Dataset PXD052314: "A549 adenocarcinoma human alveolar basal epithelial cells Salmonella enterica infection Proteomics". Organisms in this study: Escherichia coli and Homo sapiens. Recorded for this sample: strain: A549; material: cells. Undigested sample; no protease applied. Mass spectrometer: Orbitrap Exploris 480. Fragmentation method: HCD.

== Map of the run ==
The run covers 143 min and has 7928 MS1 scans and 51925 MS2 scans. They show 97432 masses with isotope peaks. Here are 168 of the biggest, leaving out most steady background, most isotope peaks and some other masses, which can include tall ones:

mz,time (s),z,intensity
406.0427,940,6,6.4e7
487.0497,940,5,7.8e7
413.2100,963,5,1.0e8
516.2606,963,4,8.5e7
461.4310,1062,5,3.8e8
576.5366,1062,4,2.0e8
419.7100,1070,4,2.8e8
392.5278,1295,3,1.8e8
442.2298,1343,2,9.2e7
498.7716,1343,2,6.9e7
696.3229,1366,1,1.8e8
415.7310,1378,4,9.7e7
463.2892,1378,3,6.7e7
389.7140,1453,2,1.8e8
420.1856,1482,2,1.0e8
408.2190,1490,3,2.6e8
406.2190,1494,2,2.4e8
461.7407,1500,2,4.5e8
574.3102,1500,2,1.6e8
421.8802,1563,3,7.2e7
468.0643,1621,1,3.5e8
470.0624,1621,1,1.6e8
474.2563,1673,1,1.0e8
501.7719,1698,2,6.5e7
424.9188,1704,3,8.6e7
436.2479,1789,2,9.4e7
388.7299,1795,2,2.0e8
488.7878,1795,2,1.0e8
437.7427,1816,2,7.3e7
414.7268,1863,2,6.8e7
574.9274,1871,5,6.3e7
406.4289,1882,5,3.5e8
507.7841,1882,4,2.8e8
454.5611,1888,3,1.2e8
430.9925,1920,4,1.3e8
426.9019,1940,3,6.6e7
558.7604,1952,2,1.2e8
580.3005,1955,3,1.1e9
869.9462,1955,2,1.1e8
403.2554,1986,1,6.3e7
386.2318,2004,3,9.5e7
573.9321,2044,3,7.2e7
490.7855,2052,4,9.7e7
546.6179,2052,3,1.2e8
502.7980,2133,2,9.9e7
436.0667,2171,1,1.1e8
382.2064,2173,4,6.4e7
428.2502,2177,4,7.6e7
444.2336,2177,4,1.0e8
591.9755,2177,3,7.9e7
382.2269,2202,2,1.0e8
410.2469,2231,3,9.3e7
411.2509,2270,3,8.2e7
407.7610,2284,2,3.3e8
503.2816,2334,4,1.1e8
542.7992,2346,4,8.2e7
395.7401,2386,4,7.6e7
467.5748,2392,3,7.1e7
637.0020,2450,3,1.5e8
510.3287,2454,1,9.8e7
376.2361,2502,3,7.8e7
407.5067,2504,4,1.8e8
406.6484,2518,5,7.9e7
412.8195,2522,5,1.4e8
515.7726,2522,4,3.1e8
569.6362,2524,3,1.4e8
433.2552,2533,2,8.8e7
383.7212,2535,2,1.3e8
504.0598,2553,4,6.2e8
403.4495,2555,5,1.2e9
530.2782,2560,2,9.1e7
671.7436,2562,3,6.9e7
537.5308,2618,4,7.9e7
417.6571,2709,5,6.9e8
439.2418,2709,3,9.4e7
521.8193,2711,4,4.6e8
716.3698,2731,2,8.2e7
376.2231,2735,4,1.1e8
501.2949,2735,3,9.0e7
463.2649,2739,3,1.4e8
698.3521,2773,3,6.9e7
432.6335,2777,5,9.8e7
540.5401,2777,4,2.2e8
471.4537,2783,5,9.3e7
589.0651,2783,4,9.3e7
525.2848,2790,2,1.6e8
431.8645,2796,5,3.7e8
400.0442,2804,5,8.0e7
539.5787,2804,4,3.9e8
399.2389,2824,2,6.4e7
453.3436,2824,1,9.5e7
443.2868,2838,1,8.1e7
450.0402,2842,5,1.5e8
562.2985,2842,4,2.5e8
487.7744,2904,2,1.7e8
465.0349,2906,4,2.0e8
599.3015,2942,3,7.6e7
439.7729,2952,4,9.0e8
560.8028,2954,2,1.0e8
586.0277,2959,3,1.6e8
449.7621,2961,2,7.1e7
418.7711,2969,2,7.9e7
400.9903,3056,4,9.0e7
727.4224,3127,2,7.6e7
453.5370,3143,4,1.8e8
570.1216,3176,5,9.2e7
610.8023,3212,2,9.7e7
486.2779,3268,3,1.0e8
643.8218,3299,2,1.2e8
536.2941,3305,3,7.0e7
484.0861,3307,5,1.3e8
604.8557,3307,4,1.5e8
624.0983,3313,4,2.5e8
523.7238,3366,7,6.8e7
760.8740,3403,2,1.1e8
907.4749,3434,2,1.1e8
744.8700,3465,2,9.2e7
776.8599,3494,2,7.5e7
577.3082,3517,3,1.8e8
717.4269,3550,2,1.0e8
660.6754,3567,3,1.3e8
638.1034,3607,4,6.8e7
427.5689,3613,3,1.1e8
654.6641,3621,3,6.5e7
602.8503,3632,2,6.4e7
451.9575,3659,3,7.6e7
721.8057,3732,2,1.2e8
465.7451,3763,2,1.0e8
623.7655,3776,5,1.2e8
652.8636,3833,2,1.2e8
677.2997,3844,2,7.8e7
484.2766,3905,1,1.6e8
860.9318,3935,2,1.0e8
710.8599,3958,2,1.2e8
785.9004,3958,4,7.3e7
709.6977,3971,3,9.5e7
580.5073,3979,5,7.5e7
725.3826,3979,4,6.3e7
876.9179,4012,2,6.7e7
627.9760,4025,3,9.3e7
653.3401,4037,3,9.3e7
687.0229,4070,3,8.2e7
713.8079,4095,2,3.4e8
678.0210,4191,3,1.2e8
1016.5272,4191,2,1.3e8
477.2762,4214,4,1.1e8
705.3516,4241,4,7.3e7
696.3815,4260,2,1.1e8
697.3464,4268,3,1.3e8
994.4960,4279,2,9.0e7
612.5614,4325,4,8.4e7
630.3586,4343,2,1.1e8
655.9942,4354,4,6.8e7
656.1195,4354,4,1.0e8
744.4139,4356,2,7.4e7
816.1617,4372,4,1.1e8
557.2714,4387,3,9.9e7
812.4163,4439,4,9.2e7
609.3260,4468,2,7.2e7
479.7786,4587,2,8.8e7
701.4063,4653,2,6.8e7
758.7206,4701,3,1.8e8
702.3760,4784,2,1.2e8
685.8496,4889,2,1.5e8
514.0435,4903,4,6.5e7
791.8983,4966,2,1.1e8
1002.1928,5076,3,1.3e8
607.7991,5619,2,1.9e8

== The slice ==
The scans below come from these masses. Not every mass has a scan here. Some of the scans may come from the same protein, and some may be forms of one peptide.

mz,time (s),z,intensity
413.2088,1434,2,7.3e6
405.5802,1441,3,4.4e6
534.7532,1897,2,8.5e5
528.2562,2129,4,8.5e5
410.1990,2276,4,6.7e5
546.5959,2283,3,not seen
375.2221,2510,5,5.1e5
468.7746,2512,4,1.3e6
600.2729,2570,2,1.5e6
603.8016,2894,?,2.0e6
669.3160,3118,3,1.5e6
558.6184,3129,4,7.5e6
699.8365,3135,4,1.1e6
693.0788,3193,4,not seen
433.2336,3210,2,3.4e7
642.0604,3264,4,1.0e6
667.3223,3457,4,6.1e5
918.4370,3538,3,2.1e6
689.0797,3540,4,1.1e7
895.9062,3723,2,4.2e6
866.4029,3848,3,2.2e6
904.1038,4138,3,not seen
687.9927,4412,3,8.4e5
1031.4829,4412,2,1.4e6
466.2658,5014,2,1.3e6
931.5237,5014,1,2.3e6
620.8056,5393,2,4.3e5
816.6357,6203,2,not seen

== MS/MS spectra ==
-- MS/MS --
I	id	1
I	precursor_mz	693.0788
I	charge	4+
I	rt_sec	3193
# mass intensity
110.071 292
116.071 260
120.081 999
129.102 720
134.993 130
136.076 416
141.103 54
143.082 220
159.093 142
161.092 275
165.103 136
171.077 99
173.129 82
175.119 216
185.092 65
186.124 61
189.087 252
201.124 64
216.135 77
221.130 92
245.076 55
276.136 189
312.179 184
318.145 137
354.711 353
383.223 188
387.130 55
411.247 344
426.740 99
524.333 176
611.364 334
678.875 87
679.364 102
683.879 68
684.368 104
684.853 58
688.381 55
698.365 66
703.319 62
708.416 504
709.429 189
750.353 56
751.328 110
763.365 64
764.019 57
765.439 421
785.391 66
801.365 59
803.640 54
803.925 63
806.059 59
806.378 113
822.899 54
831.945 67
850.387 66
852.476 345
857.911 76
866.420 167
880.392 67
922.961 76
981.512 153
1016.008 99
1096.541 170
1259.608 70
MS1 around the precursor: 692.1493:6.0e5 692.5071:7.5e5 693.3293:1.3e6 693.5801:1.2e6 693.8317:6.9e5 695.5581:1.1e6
Fragment matches: y1+ +R at 175.119, y2+ +H at 312.179, y3+ +V at 411.247, y4+ +I at 524.333, y5+ +S at 611.364, y6+ +P at 708.416, y6++ at 354.711, y7+ +G at 765.439, y7++ at 383.223, y8+ +S at 852.476, y8++ at 426.740, y9+ +E at 981.512, y10+ +D at 1096.541, y11+ +Y at 1259.608, y14++ +KQE at 822.899, y15++ +S at 866.420, y16++ +I at 922.961, y17++ +W at 1016.008, b2+ +ST at 189.087, y15-NH3++ at 857.911, b2-H2O+ at 171.077, b3-H2O+ at 318.145, a2+ at 161.092, internal-IS-CO at 173.129, internal-PS at 185.092, internal-IS at 201.124, internal-SK at 216.135, internal-DE at 245.076, internal-FQ at 276.136, imm(H) at 110.071, imm(F) at 120.081, imm(Y) at 136.076, imm(W) at 159.093
First choice: STFQQM(ox)WISKQEYDESGPSIVHR (almost certain)
Source protein: Actin, cytoplasmic 2 (ACTG1, P63261) (or a close relative)

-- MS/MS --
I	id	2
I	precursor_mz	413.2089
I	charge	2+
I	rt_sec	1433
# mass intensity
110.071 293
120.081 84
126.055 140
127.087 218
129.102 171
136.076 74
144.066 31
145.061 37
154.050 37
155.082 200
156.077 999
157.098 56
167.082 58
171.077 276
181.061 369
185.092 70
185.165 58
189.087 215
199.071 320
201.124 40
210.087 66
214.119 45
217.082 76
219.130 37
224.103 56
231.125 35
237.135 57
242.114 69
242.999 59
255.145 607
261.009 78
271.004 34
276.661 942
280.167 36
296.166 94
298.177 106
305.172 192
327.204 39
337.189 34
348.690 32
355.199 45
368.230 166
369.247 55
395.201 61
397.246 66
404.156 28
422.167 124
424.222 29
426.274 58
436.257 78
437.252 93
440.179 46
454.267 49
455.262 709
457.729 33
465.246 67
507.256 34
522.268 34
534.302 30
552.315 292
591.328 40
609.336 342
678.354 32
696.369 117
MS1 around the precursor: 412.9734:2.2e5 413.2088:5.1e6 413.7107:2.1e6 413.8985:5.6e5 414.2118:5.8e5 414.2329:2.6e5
Fragment matches: y1+ +H at 156.077, y2+ +V at 255.145, y3+ +I at 368.230, y4+ +S at 455.262, y5+ +P at 552.315, y5++ at 276.661, y6+ +G at 609.336, y6++ at 305.172, y7+ +S at 696.369, y7++ at 348.690, b2+ +ES at 217.082, y2-H2O+ at 237.135, y4-H2O+ at 437.252, y4-H2O++ at 219.130, y5-H2O+ at 534.302, y6-H2O+ at 591.328, y6-H2O++ at 296.166, y7-H2O+ at 678.354, b2-H2O+ at 199.071, b5-H2O+ at 440.179, a2+ at 189.087, internal-GP-CO at 127.087, internal-SG at 145.061, internal-GP at 155.082, internal-PS-CO at 157.098, internal-PS-H2O at 167.082, internal-PS at 185.092, internal-SI at 201.124, internal-SGP-H2O at 224.103, internal-SGP at 242.114, internal-PSI-H2O at 280.167, internal-PSI at 298.177, internal-GPSI at 355.199, internal-PSIV at 397.246, imm(H) at 110.071
First choice: ESGPSIVH (almost certain)
Source protein: Actin, cytoplasmic 2 (ACTG1, P63261) (or a close relative)

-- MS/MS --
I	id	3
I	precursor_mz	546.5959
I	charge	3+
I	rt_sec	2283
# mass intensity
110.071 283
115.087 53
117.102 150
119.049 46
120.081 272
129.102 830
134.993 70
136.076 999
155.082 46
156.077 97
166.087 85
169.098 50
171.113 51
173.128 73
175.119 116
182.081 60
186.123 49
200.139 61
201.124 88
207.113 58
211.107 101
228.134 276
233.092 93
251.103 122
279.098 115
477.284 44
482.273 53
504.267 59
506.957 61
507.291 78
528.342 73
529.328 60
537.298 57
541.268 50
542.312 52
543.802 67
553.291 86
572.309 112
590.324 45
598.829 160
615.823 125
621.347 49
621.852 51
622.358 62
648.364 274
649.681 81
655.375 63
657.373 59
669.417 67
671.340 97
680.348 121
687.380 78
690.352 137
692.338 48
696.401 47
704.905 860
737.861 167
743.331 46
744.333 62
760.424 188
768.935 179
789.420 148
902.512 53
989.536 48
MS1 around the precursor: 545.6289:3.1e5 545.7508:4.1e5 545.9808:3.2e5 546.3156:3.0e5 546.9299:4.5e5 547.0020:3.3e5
Fragment matches: y1+ +F at 166.087, y4+ +RKC at 553.291, y5+ +H at 690.352, y6+ +V at 789.420, y7+ +I at 902.512, y8+ +S at 989.536, y9++ +P at 543.802, y10++ +G at 572.309, y11++ +S at 615.823, y12++ +E at 680.348, y13++ +D at 737.861, b2+ +YD at 279.098, y12-H2O++ at 671.340, a2+ at 251.103, imm(H) at 110.071, imm(F) at 120.081, imm(Y) at 136.076
First choice: YDESGPSIVHRKCF (almost certain)
Source protein: Actin, cytoplasmic 2 (ACTG1, P63261) (or a close relative)

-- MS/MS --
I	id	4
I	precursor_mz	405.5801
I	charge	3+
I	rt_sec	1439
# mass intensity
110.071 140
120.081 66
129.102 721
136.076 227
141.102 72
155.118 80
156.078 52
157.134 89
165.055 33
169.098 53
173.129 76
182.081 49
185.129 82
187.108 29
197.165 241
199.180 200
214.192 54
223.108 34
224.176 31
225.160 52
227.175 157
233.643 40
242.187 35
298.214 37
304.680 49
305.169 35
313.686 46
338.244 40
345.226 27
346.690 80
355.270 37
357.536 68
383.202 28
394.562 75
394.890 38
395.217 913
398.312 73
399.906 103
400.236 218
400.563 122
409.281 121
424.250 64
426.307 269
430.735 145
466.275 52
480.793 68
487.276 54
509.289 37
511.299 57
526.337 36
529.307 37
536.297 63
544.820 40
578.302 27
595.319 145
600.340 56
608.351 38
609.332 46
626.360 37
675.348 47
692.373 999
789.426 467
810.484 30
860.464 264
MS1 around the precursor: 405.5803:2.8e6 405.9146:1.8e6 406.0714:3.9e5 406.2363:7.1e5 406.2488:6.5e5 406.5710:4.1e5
Fragment matches: y1+ +Y at 182.081, y3+ +RK at 466.275, y3++ at 233.643, y4+ +E at 595.319, y5+ +P at 692.373, y5++ at 346.690, y6+ +P at 789.426, y6++ at 395.217, y7+ +A at 860.464, y7++ at 430.735, y8++ +I at 487.276, b2+ +KI at 242.187, b3+ +I at 355.270, b4+ +A at 426.307, y5-NH3+ at 675.348, b2-H2O+ at 224.176, b2-NH3+ at 225.160, b3-NH3+ at 338.244, b4-NH3+ at 409.281, a2+ at 214.192, a4+ at 398.312, precursor-NH3+++ at 399.906, internal-AP-CO at 141.102, internal-IA-CO at 157.134, internal-AP at 169.098, internal-IA at 185.129, internal-II-CO at 199.180, internal-II at 227.175, internal-IIA at 298.214, internal-PER at 383.202, internal-PERK at 511.299, internal-PPERK at 608.351, imm(Y) at 136.076
First choice: KIIAPPERKY (almost certain)
Source protein: Actin, cytoplasmic 2 (ACTG1, P63261) (or a close relative)

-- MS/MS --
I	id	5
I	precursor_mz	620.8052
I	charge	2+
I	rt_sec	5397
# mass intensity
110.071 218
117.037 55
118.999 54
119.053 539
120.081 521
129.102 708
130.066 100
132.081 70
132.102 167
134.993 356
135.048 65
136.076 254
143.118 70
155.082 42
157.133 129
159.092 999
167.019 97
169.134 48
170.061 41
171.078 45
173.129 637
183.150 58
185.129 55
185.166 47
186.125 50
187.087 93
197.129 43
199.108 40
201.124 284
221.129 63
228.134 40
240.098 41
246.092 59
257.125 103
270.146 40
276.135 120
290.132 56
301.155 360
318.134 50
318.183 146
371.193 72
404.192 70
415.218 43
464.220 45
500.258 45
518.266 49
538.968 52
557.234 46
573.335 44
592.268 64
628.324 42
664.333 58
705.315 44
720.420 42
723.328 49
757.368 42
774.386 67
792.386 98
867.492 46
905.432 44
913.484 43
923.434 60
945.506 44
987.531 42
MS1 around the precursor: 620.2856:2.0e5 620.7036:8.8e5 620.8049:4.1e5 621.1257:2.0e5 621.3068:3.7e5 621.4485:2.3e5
Fragment matches: y1+ +I at 132.102, y2+ +W at 318.183, b2+ +SL at 201.124, b6+ at 664.333, b7+ +Q at 792.386, b8+ +M at 923.434, b3-H2O+ at 270.146, b4-H2O+ at 371.193, b5-H2O+ at 518.266, b7-H2O+ at 774.386, b8-H2O+ at 905.432, a2+ at 173.129, internal-FQQ at 404.192, imm(F) at 120.081, imm(W) at 159.092
First choice: SLSTFQQMWI (almost certain)
Source protein: Actin, cytoplasmic 2 (ACTG1, P63261) (or a close relative)

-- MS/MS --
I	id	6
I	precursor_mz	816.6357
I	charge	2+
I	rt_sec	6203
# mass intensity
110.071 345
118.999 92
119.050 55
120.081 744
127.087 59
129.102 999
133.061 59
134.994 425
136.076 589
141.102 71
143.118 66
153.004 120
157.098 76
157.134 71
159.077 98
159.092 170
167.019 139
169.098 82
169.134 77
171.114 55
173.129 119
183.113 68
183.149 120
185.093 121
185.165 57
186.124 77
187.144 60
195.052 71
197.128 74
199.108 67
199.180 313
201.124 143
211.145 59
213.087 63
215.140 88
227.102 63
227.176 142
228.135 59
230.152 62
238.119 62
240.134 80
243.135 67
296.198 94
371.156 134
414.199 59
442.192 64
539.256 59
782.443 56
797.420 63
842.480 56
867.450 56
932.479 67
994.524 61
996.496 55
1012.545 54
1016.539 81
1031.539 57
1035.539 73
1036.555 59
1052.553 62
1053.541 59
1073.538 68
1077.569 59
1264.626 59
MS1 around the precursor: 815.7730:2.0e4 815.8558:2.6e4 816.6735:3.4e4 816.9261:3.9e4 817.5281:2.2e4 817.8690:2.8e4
Fragment matches: none
First choice: none found

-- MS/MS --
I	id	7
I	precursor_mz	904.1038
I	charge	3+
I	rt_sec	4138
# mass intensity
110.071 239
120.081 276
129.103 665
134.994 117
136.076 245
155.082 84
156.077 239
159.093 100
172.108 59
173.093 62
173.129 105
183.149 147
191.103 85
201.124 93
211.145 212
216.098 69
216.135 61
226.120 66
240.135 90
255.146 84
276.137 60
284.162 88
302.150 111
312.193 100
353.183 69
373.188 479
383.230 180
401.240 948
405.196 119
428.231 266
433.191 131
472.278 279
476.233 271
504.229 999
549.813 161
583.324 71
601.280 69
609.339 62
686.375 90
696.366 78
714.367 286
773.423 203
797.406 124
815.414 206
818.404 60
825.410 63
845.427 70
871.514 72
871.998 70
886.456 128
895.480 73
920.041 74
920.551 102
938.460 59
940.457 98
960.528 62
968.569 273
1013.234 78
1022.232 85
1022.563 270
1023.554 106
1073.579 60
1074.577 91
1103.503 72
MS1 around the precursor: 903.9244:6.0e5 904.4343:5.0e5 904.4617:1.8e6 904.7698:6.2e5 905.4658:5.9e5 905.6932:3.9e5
Compared with scan 2, the neutral mass is about 1884.89 Da heavier. The peaks in common include scan 2's y1+, y2+, y6+ and y7+.
Fragment matches: y1+ +H at 156.077, y2+ +V at 255.146, y6+ at 609.339, y7+ +S at 696.366, y8+ +E at 825.410, y10+ +YD at 1103.503, b2+ +LS at 201.124, b3-H2O+ at 284.162, a2+ at 173.129, imm(H) at 110.071, imm(F) at 120.081, imm(Y) at 136.076, imm(W) at 159.093
First choice: LSTFQQMWISKQEYDESGPSIVH (highly likely)
Source protein: Actin, cytoplasmic 2 (ACTG1, P63261) (or a close relative)

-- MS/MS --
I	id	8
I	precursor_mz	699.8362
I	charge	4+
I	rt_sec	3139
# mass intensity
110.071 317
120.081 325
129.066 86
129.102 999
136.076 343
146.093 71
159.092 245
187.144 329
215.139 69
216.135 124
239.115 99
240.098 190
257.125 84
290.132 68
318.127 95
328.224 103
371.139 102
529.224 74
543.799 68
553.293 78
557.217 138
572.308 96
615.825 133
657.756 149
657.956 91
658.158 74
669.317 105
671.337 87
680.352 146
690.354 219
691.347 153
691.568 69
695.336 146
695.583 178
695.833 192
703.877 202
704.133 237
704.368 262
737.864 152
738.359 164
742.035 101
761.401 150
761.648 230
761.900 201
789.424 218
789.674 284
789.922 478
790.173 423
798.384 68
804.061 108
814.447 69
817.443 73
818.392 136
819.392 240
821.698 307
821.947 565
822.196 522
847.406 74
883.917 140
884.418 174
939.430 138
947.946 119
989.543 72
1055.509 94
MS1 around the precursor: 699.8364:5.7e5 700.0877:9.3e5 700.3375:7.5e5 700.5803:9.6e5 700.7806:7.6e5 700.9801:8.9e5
Against scan 3, this peptide measures about 1158.55 Da heavier. The peaks in common include that scan's y5+, y6+, y8+, y9++, y10++, y11++, y12++ and y13++.
Fragment matches: y4+ at 553.293, y5+ +H at 690.354, y6+ +V at 789.424, y8+ +SI at 989.543, y9++ +P at 543.799, y10++ +G at 572.308, y11++ +S at 615.825, y12++ +E at 680.352, y13++ +D at 737.864, y14++ +Y at 819.392, y15++ +E at 883.917, y16++ +Q at 947.946, y18++ +SK at 1055.509, y21+++ +MWI at 847.406, b2+ +QQ at 257.125, y12-H2O++ at 671.337, y16-NH3++ at 939.430, b2-H2O+ at 239.115, b2-NH3+ at 240.098, b3-NH3+ at 371.139, b4-NH3+ at 557.217, b5-H2O+ at 669.317, precursor-H2O++++ at 695.336, precursor-NH3++++ at 695.583, imm(H) at 110.071, imm(F) at 120.081, imm(Y) at 136.076, imm(W) at 159.092, precursor-NH3++++ 13C at 695.833, y13++ 13C at 738.359, y15++ 13C at 884.418
First choice: QQMWISKQEYDESGPSIVHRKCF (almost certain)
Source protein: Actin, cytoplasmic 2 (ACTG1, P63261) (or a close relative)

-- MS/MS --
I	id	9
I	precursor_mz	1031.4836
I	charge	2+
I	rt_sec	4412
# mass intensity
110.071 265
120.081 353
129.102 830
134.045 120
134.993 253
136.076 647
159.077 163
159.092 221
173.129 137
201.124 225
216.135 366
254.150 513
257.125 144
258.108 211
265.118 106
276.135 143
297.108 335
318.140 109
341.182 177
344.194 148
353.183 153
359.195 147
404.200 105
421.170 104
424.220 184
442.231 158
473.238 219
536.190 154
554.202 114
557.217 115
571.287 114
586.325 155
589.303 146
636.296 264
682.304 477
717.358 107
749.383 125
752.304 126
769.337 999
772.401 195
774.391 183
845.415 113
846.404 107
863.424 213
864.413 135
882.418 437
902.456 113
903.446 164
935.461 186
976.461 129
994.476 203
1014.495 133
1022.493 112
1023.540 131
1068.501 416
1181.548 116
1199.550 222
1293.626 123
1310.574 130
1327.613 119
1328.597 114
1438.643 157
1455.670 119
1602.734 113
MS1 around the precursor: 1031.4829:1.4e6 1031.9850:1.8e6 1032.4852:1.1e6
Fragment matches: y1+ +D at 134.045, y2+ +Y at 297.108, y4+ +QE at 554.202, y5+ +K at 682.304, y6+ +S at 769.337, y7+ +I at 882.418, y8+ +W at 1068.501, y9+ +M at 1199.550, y10+ +Q at 1327.613, y11+ +Q at 1455.670, y12+ +F at 1602.734, b2+ +AS at 159.077, b4+ +LS at 359.195, b8+ at 863.424, b9+ +M at 994.476, b11+ +WI at 1293.626, y4-H2O+ at 536.190, y6-NH3+ at 752.304, y7-H2O+ at 864.413, y9-H2O+ at 1181.548, y10-NH3+ at 1310.574, y11-NH3+ at 1438.643, b3-H2O+ at 254.150, b4-H2O+ at 341.182, b5-H2O+ at 442.231, b6-H2O+ at 589.303, b7-H2O+ at 717.358, b8-H2O+ at 845.415, b8-NH3+ at 846.404, b9-H2O+ at 976.461, precursor-H2O++ at 1022.493, internal-SL-CO at 173.129, internal-SL at 201.124, internal-SK at 216.135, internal-QQ at 257.125, internal-QE at 258.108, internal-FQ at 276.135, internal-SKQ at 344.194, internal-QEY at 421.170, internal-SKQE at 473.238, imm(F) at 120.081, imm(Y) at 136.076, imm(W) at 159.092
First choice: ASLSTFQQMWISKQEYD (almost certain)
Source protein: Actin, cytoplasmic 2 (ACTG1, P63261) (or a close relative)

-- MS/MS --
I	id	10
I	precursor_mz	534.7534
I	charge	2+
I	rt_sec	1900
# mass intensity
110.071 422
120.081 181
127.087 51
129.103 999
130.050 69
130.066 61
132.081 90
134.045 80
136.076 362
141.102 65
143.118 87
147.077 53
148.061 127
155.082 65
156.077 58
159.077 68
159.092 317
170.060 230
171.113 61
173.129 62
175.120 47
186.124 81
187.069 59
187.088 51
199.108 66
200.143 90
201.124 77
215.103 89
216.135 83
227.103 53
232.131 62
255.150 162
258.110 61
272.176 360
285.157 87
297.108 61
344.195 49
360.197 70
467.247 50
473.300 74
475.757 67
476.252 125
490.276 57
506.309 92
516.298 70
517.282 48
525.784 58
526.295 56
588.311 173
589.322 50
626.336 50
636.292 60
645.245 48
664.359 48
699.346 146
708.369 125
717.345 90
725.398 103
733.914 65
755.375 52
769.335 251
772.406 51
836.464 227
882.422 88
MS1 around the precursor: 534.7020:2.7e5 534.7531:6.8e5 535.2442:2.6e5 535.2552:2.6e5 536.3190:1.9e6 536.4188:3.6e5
Relative to scan 9, the neutral mass is about 993.46 Da lighter. Shared peaks include that scan's y1+, y2+, y6+ and y7+.
Fragment matches: y1+ +D at 134.045, y2+ +Y at 297.108, y6+ at 769.335, y7+ +I at 882.422, b6+ at 772.406, b5-NH3+ at 626.336, b6-NH3+ at 755.375, a2+ at 272.176, internal-SKQ at 344.195, imm(Y) at 136.076, imm(W) at 159.092
First choice: WISKQEYD (almost certain)
Source protein: Actin, cytoplasmic 2 (ACTG1, P63261) (or a close relative)

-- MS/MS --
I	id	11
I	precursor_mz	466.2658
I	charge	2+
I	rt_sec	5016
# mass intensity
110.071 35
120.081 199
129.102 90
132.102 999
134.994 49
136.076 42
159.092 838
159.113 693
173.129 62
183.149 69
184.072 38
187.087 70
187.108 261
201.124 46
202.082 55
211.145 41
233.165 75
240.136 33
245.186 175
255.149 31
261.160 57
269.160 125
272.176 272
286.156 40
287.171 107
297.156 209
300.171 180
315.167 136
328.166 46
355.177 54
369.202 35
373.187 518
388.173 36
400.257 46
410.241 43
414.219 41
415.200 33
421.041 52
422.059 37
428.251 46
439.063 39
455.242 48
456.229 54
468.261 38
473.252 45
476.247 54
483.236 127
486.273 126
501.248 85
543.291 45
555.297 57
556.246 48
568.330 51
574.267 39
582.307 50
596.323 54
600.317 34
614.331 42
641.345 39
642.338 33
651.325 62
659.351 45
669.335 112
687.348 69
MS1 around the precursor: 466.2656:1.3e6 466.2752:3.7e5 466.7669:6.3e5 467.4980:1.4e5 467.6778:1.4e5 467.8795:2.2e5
Fragment matches: y1+ +L at 132.102, y2+ +I at 245.186, b2+ +SV at 187.108, b3+ +W at 373.187, b4+ +I at 486.273, b5+ +G at 543.291, b6+ +G at 600.317, b7+ +S at 687.348, y5-H2O+ at 428.251, b3-H2O+ at 355.177, b4-H2O+ at 468.261, b6-H2O+ at 582.307, b7-H2O+ at 669.335, a2+ at 159.113, a7+ at 659.351, internal-SI-CO at 173.129, internal-GGS-H2O at 184.072, internal-SI at 201.124, internal-GGS at 202.082, internal-WI-CO at 272.176, internal-VW at 286.156, internal-WI at 300.171, internal-IGGS at 315.167, imm(W) at 159.092
First choice: SVWIGGSIL (almost certain)
Source protein: Actin, cytoplasmic 2 (ACTG1, P63261) (or a close relative)

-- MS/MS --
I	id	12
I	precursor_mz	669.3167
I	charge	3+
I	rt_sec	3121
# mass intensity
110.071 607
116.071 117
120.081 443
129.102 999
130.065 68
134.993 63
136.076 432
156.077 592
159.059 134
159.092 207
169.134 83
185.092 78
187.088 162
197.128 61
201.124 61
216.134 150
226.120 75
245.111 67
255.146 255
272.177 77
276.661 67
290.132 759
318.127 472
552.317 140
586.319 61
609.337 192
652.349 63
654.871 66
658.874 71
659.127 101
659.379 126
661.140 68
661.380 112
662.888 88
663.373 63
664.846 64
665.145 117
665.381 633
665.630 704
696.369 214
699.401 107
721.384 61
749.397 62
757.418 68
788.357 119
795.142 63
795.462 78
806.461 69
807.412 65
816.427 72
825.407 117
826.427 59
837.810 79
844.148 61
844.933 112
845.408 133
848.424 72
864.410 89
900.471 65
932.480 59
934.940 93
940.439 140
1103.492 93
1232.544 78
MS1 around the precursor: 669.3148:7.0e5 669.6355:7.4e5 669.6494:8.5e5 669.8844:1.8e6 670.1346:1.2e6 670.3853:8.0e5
Relative to scan 7, the neutral mass is about 704.36 Da lighter. The peaks in common include that scan's y1+, y2+, y6+, y7+, y8+ and y10+.
Fragment matches: y1+ +H at 156.077, y2+ +V at 255.146, y5+ +PSI at 552.317, y5++ at 276.661, y6+ +G at 609.337, y7+ +S at 696.369, y8+ +E at 825.407, y9+ +D at 940.439, y10+ +Y at 1103.492, y11+ +E at 1232.544, b2+ +MW at 318.127, a2+ at 290.132, internal-PS at 185.092, internal-IS at 201.124, internal-SK at 216.134, imm(H) at 110.071, imm(Y) at 136.076, imm(W) at 159.092
First choice: MWISKQEYDESGPSIVH (almost certain)
Source protein: Actin, cytoplasmic 2 (ACTG1, P63261) (or a close relative)

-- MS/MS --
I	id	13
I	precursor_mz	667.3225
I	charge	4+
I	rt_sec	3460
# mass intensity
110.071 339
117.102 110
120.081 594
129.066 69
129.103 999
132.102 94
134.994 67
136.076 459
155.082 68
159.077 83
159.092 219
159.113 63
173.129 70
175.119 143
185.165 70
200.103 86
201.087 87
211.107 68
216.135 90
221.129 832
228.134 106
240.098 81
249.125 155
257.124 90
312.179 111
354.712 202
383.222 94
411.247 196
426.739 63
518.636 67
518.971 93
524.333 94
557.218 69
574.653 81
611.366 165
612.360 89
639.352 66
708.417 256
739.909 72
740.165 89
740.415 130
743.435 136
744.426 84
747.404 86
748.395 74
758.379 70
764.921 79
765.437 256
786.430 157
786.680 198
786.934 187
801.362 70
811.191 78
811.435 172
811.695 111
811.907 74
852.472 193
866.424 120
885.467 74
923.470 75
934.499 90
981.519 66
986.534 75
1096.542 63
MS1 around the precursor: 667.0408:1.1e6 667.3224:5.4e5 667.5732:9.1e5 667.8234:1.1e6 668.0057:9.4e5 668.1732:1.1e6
Compared with scan 1, the neutral mass is about 103.03 Da lighter. Recurring here: scan 1's y6++, y7+, y7++, y8+, y8++, y9+, y10+ and y15++.
Fragment matches: y1+ +R at 175.119, y2+ +H at 312.179, y3+ +V at 411.247, y4+ +I at 524.333, y5+ +S at 611.366, y6+ +P at 708.417, y6++ at 354.712, y7+ +G at 765.437, y7++ at 383.222, y8+ +S at 852.472, y8++ at 426.739, y9+ +E at 981.519, y10+ +D at 1096.542, y15++ at 866.424, b2+ +TF at 249.125, a2+ at 221.129, internal-GP at 155.082, internal-SK at 216.135, internal-QQ at 257.124, imm(H) at 110.071, imm(F) at 120.081, imm(Y) at 136.076, imm(W) at 159.092
First choice: TFQQMWISKQEYDESGPSIVHR (almost certain)
Source protein: Actin, cytoplasmic 2 (ACTG1, P63261) (or a close relative)

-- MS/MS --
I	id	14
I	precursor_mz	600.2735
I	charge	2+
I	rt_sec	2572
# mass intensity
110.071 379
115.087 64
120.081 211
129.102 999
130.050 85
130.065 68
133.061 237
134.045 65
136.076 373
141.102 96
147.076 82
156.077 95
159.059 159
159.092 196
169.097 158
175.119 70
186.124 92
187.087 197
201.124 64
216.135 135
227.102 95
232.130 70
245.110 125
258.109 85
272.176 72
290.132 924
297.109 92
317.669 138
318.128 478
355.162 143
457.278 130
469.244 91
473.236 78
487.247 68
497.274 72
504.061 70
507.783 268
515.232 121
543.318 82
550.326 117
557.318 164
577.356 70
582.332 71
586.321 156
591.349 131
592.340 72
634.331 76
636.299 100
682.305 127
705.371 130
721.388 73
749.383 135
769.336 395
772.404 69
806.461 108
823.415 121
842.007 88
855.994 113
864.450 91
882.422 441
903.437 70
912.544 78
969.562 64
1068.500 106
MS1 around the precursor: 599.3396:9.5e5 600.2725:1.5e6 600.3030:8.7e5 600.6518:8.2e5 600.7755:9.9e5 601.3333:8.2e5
Compared with scan 10, the neutral mass is about 131.04 Da heavier. The peaks in common include that scan's y1+, y2+, y6+ and y7+. Shifted by that mass: that scan's b6+ to 903.437 (b7+ here).
Fragment matches: y1+ +D at 134.045, y2+ +Y at 297.109, y5+ +KQE at 682.305, y6+ +S at 769.336, y7+ +I at 882.422, y8+ +W at 1068.500, b2+ +MW at 318.128, b7+ at 903.437, a2+ at 290.132, internal-ISKQ at 457.278, internal-SKQE at 473.236, imm(Y) at 136.076, imm(W) at 159.092
First choice: MWISKQEYD (almost certain)
Source protein: Actin, cytoplasmic 2 (ACTG1, P63261) (or a close relative)

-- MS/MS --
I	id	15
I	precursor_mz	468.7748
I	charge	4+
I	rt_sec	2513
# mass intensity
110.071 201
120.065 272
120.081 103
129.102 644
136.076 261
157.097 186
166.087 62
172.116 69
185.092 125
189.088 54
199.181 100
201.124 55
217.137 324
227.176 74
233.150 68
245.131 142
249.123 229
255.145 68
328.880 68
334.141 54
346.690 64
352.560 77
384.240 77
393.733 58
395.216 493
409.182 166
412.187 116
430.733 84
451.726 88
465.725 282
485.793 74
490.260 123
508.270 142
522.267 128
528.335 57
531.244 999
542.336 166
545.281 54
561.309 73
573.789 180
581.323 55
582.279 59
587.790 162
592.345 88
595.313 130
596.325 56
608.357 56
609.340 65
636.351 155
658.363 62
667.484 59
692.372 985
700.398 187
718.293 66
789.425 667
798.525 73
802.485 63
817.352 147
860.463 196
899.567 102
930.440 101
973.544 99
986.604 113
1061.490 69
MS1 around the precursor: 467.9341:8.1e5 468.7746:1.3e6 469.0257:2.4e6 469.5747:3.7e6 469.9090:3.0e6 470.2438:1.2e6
Relative to scan 4, the neutral mass is about 657.35 Da heavier. The peaks in common include scan 4's y4+, y5+, y5++, y6+, y6++, y7+ and y7++.
Fragment matches: y4+ at 595.313, y5+ +P at 692.372, y5++ at 346.690, y6+ +P at 789.425, y6++ at 395.216, y7+ +A at 860.463, y7++ at 430.733, y8+ +I at 973.544, y15+++ at 592.345, b2+ +PS at 185.092, b5+ +TMK at 545.281, b6+ +I at 658.363, b7++ +K at 393.733, b10++ +IIA at 542.336, a2+ at 157.097, imm(Y) at 136.076
First choice: PSTMKIKIIAPPERKY (almost certain)
Source protein: Actin, cytoplasmic 2 (ACTG1, P63261) (or a close relative)

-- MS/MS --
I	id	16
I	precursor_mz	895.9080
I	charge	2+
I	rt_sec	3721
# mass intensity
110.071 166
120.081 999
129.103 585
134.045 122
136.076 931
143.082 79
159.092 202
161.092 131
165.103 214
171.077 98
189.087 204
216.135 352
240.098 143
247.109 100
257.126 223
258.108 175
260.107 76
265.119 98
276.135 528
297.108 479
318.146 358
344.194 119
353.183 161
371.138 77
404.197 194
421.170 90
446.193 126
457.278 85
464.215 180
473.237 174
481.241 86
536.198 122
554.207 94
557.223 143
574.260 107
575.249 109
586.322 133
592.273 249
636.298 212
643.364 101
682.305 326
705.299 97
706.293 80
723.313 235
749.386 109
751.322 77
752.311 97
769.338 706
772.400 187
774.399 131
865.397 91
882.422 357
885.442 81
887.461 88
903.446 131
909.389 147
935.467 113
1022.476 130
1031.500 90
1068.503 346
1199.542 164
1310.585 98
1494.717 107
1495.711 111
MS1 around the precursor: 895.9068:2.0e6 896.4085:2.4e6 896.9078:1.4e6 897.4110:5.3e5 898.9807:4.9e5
Relative to scan 9, the neutral mass is about 271.15 Da lighter. Shared peaks include that scan's y1+, y2+, y4+, y5+, y6+, y7+, y8+ and y9+. Shifted by that mass: that scan's b8+ to 592.273 (b5+ here), b9+ to 723.313 (b6+ here), b11+ to 1022.476 (b8+ here).
Fragment matches: y1+ +D at 134.045, y2+ +Y at 297.108, y4+ +QE at 554.207, y5+ +K at 682.305, y6+ +S at 769.338, y7+ +I at 882.422, y8+ +W at 1068.503, y9+ +M at 1199.542, b2+ +ST at 189.087, b4+ +FQ at 464.215, b5+ +Q at 592.273, b6+ +M at 723.313, b7+ +W at 909.389, b8+ +I at 1022.476, b12+ at 1494.717, y4-H2O+ at 536.198, y6-H2O+ at 751.322, y6-NH3+ at 752.311, y7-NH3+ at 865.397, y10-NH3+ at 1310.585, b2-H2O+ at 171.077, b3-H2O+ at 318.146, b5-H2O+ at 574.260, b5-NH3+ at 575.249, b6-H2O+ at 705.299, b6-NH3+ at 706.293, a2+ at 161.092, internal-SK at 216.135, internal-QE-H2O at 240.098, internal-QQ at 257.126, internal-QE at 258.108, internal-QM at 260.107, internal-FQ at 276.135, internal-SKQ at 344.194, internal-FQQ at 404.197, internal-QEY at 421.170, internal-ISKQ at 457.278, internal-SKQE at 473.237, imm(F) at 120.081, imm(Y) at 136.076, imm(W) at 159.092, b12+ 13C at 1495.711
First choice: STFQQMWISKQEYD (almost certain)
Source protein: Actin, cytoplasmic 2 (ACTG1, P63261) (or a close relative)

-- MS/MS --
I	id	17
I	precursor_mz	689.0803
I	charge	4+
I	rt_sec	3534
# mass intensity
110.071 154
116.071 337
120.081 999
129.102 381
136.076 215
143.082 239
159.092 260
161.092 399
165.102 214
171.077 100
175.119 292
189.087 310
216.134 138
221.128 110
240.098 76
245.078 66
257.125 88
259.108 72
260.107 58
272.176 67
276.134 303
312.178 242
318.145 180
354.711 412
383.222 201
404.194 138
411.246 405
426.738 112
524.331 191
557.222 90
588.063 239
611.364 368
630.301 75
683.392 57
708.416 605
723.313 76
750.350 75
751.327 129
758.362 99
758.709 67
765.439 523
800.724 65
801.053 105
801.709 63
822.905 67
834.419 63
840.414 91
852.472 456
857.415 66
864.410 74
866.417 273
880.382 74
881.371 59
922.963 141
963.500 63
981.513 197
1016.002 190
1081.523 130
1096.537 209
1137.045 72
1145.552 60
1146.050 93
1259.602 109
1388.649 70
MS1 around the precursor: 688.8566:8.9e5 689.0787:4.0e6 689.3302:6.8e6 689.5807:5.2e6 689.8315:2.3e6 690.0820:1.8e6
Compared with scan 1, this peptide measures about 15.99 Da lighter. Recurring here: scan 1's y8++, y9+, y10+, y11+, y14++, y15++, y16++ and y17++.
Fragment matches: y1+ +R at 175.119, y2+ +H at 312.178, y3+ +V at 411.246, y4+ +I at 524.331, y5+ +S at 611.364, y6+ +P at 708.416, y6++ at 354.711, y7+ +G at 765.439, y7++ at 383.222, y8+ +S at 852.472, y8++ at 426.738, y9+ +E at 981.513, y10+ +D at 1096.537, y11+ +Y at 1259.602, y11++ at 630.301, y12+ +E at 1388.649, y14++ +KQ at 822.905, y15++ +S at 866.417, y16++ +I at 922.963, y17++ +W at 1016.002, y18++ +M at 1081.523, y19++ +Q at 1145.552, b2+ +ST at 189.087, b6+ at 723.313, y9-H2O+ at 963.500, y15-H2O++ at 857.415, y19-NH3++ at 1137.045, b2-H2O+ at 171.077, b3-H2O+ at 318.145, a2+ at 161.092, internal-SK at 216.134, internal-DE at 245.078, internal-QQ at 257.125, internal-QM at 260.107, internal-FQ at 276.134, internal-FQQ at 404.194, imm(H) at 110.071, imm(F) at 120.081, imm(Y) at 136.076, imm(W) at 159.092, y19++ 13C at 1146.050
First choice: STFQQMWISKQEYDESGPSIVHR (almost certain)
Source protein: Actin, cytoplasmic 2 (ACTG1, P63261) (or a close relative)

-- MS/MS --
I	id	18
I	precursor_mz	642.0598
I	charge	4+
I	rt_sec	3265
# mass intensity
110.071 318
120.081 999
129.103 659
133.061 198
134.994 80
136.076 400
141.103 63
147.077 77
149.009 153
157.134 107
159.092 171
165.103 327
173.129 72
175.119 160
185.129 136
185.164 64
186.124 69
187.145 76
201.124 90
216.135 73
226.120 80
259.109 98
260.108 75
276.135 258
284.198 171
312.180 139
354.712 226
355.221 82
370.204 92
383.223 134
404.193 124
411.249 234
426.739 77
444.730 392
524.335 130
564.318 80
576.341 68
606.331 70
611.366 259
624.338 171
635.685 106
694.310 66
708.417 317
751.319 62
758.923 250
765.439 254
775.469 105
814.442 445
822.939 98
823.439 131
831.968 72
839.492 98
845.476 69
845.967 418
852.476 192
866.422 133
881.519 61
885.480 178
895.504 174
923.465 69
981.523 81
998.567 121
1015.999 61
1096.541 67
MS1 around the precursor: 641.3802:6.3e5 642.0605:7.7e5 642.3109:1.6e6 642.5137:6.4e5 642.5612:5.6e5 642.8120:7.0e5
Against scan 13, this peptide measures about 101.05 Da lighter. Recurring here: that scan's y6++, y7+, y7++, y8+, y8++, y9+, y10+ and y15++.
Fragment matches: y1+ +R at 175.119, y2+ +H at 312.180, y3+ +V at 411.249, y4+ +I at 524.335, y5+ +S at 611.366, y6+ +P at 708.417, y6++ at 354.712, y7+ +G at 765.439, y7++ at 383.223, y8+ +S at 852.476, y8++ at 426.739, y9+ +E at 981.523, y10+ +D at 1096.541, y15++ at 866.422, y17++ +WI at 1015.999, b2+ +FQ at 276.135, b3+ +Q at 404.193, b2-NH3+ at 259.109, internal-IS-CO at 173.129, internal-IS at 201.124, internal-SK at 216.135, internal-QM at 260.108, imm(H) at 110.071, imm(F) at 120.081, imm(Y) at 136.076, imm(W) at 159.092
First choice: FQQMWISKQEYDESGPSIVHR (almost certain)
Source protein: Actin, cytoplasmic 2 (ACTG1, P63261) (or a close relative)

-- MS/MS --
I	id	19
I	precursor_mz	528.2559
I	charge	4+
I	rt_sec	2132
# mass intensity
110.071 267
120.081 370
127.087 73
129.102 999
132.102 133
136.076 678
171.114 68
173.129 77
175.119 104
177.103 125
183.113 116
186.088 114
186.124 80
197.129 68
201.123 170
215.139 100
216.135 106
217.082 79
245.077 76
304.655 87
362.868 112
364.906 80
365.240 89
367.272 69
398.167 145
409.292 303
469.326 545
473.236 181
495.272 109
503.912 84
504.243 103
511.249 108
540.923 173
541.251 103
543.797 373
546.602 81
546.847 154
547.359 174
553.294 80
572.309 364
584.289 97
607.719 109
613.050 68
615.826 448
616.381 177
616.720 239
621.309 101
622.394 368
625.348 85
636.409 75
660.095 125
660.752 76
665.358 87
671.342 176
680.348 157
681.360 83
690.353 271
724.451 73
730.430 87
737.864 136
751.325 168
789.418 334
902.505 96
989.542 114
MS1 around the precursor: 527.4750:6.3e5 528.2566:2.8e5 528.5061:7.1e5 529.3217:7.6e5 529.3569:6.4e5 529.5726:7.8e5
Compared with scan 3, the neutral mass is about 472.23 Da heavier. Shared peaks include scan 3's y6+, y7+, y8+, y9++, y10++, y11++, y12++ and y13++. Moved by the same mass: scan 3's b2+ to 751.325 (b6+ here).
Fragment matches: y4+ at 553.294, y5+ +H at 690.353, y6+ +V at 789.418, y7+ +I at 902.505, y8+ +S at 989.542, y8++ at 495.272, y9++ +P at 543.797, y9+++ at 362.868, y10++ +G at 572.309, y11++ +S at 615.826, y12++ +E at 680.348, y13++ +D at 737.864, y14+++ +Y at 546.602, b2+ +SK at 216.135, b4+ +QE at 473.236, b6+ +YD at 751.325, y12-H2O++ at 671.342, internal-SI-CO at 173.129, internal-SI-H2O at 183.113, internal-SI at 201.123, internal-ES at 217.082, internal-DE at 245.077, imm(H) at 110.071, imm(F) at 120.081, imm(Y) at 136.076
First choice: SKQEYDESGPSIVHRKCF (almost certain)
Source protein: Actin, cytoplasmic 2 (ACTG1, P63261) (or a close relative)

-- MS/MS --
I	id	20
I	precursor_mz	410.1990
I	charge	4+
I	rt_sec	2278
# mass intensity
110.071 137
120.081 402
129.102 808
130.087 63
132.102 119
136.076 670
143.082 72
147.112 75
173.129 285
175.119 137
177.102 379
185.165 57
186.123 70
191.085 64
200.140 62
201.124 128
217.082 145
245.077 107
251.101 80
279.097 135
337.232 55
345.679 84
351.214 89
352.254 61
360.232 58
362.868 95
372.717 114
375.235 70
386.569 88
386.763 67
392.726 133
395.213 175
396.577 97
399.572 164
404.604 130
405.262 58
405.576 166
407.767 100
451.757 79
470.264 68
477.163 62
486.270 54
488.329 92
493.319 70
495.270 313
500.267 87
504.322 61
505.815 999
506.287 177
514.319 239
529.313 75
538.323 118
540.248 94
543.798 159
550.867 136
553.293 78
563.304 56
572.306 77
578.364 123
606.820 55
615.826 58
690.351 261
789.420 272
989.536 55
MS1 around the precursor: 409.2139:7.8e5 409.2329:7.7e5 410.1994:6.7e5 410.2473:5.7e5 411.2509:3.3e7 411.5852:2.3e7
Same neutral mass as scan 3, at another charge and at about the same time. Recurring here: scan 3's b2+, y4+, y5+, y6+, y8+, y9++, y10++ and y11++.
Fragment matches: y4+ at 553.293, y5+ +H at 690.351, y5++ at 345.679, y6+ +V at 789.420, y6++ at 395.213, y7++ +I at 451.757, y8+ +S at 989.536, y8++ at 495.270, y9++ +P at 543.798, y9+++ at 362.868, y10++ +G at 572.306, y11++ +S at 615.826, b2+ +YD at 279.097, y8-H2O++ at 486.270, y10-H2O++ at 563.304, y11-H2O++ at 606.820, b4-H2O+ at 477.163, a2+ at 251.101, imm(H) at 110.071, imm(F) at 120.081, imm(Y) at 136.076
First choice: YDESGPSIVHRKCF (almost certain)
Source protein: Actin, cytoplasmic 2 (ACTG1, P63261) (or a close relative)

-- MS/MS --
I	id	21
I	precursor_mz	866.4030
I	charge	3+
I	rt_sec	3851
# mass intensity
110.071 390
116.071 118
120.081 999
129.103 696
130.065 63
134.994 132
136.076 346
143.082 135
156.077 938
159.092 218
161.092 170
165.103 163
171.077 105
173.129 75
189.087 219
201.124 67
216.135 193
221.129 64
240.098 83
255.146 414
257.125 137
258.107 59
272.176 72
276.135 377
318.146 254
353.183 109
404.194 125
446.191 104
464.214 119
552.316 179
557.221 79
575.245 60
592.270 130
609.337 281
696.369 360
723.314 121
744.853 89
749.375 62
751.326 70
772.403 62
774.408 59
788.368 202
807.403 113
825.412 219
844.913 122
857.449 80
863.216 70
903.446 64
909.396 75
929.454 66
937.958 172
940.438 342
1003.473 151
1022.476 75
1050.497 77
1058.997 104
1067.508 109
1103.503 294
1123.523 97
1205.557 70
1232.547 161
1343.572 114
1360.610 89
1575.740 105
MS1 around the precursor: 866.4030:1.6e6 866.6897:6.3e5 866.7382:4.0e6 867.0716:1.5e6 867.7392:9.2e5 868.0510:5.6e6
Compared with scan 7, the neutral mass is about 113.10 Da lighter. The peaks in common include that scan's y1+, y2+, y6+, y7+, y8+ and y10+.
Fragment matches: y1+ +H at 156.077, y2+ +V at 255.146, y5+ +PSI at 552.316, y6+ +G at 609.337, y7+ +S at 696.369, y8+ +E at 825.412, y9+ +D at 940.438, y10+ +Y at 1103.503, y11+ +E at 1232.547, y12+ +Q at 1360.610, y13++ +K at 744.853, y14+ +S at 1575.740, y14++ at 788.368, y15++ +I at 844.913, y16++ +W at 937.958, y17++ +M at 1003.473, y18++ +Q at 1067.508, b2+ +ST at 189.087, b4+ +FQ at 464.214, b5+ +Q at 592.270, b6+ +M at 723.314, b7+ +W at 909.396, b8+ +I at 1022.476, y8-H2O+ at 807.403, y12-NH3+ at 1343.572, y18-NH3++ at 1058.997, b2-H2O+ at 171.077, b3-H2O+ at 318.146, b5-NH3+ at 575.245, a2+ at 161.092, internal-IS-CO at 173.129, internal-IS at 201.124, internal-SK at 216.135, internal-QE-H2O at 240.098, internal-QQ at 257.125, internal-QE at 258.107, internal-FQ at 276.135, internal-FQQ at 404.194, imm(H) at 110.071, imm(F) at 120.081, imm(Y) at 136.076, imm(W) at 159.092
First choice: STFQQMWISKQEYDESGPSIVH (almost certain)
Source protein: Actin, cytoplasmic 2 (ACTG1, P63261) (or a close relative)

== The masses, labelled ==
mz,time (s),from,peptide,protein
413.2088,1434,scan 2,ESGPSIVH,ACTG1 (or a close relative)
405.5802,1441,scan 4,KIIAPPERKY,ACTG1 (or a close relative)
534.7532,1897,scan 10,WISKQEYD,ACTG1 (or a close relative)
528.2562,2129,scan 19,SKQEYDESGPSIVHRKCF,ACTG1 (or a close relative)
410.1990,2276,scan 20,YDESGPSIVHRKCF,ACTG1 (or a close relative)
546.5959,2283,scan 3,YDESGPSIVHRKCF,ACTG1 (or a close relative)
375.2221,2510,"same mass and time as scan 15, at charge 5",PSTMKIKIIAPPERKY,ACTG1 (or a close relative)
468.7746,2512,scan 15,PSTMKIKIIAPPERKY,ACTG1 (or a close relative)
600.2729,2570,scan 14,MWISKQEYD,ACTG1 (or a close relative)
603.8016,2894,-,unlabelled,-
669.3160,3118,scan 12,MWISKQEYDESGPSIVH,ACTG1 (or a close relative)
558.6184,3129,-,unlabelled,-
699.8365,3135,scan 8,QQMWISKQEYDESGPSIVHRKCF,ACTG1 (or a close relative)
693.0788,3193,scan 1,STFQQM(ox)WISKQEYDESGPSIVHR,ACTG1 (or a close relative)
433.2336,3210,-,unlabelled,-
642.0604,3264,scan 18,FQQMWISKQEYDESGPSIVHR,ACTG1 (or a close relative)
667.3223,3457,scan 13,TFQQMWISKQEYDESGPSIVHR,ACTG1 (or a close relative)
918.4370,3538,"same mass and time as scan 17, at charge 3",STFQQMWISKQEYDESGPSIVHR,ACTG1 (or a close relative)
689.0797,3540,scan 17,STFQQMWISKQEYDESGPSIVHR,ACTG1 (or a close relative)
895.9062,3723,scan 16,STFQQMWISKQEYD,ACTG1 (or a close relative)
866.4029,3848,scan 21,STFQQMWISKQEYDESGPSIVH,ACTG1 (or a close relative)
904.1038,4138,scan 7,LSTFQQMWISKQEYDESGPSIVH,ACTG1 (or a close relative)
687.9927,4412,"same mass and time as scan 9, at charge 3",ASLSTFQQMWISKQEYD,ACTG1 (or a close relative)
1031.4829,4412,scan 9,ASLSTFQQMWISKQEYD,ACTG1 (or a close relative)
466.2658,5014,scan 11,SVWIGGSIL,ACTG1 (or a close relative)
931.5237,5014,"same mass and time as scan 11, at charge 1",SVWIGGSIL,ACTG1 (or a close relative)
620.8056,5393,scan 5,SLSTFQQMWI,ACTG1 (or a close relative)
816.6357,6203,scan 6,unlabelled,-

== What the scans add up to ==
- Scans 1, 2, 3, 4, 5, 7, 8, 9, 10, 11, 12, 13, 14, 15, 16, 17, 18, 19, 20 and 21: 18 peptides of Actin, cytoplasmic 2 (ACTG1, P63261). These scans cover residues 322-375 of its 375 residues. Each could also come from a close relative.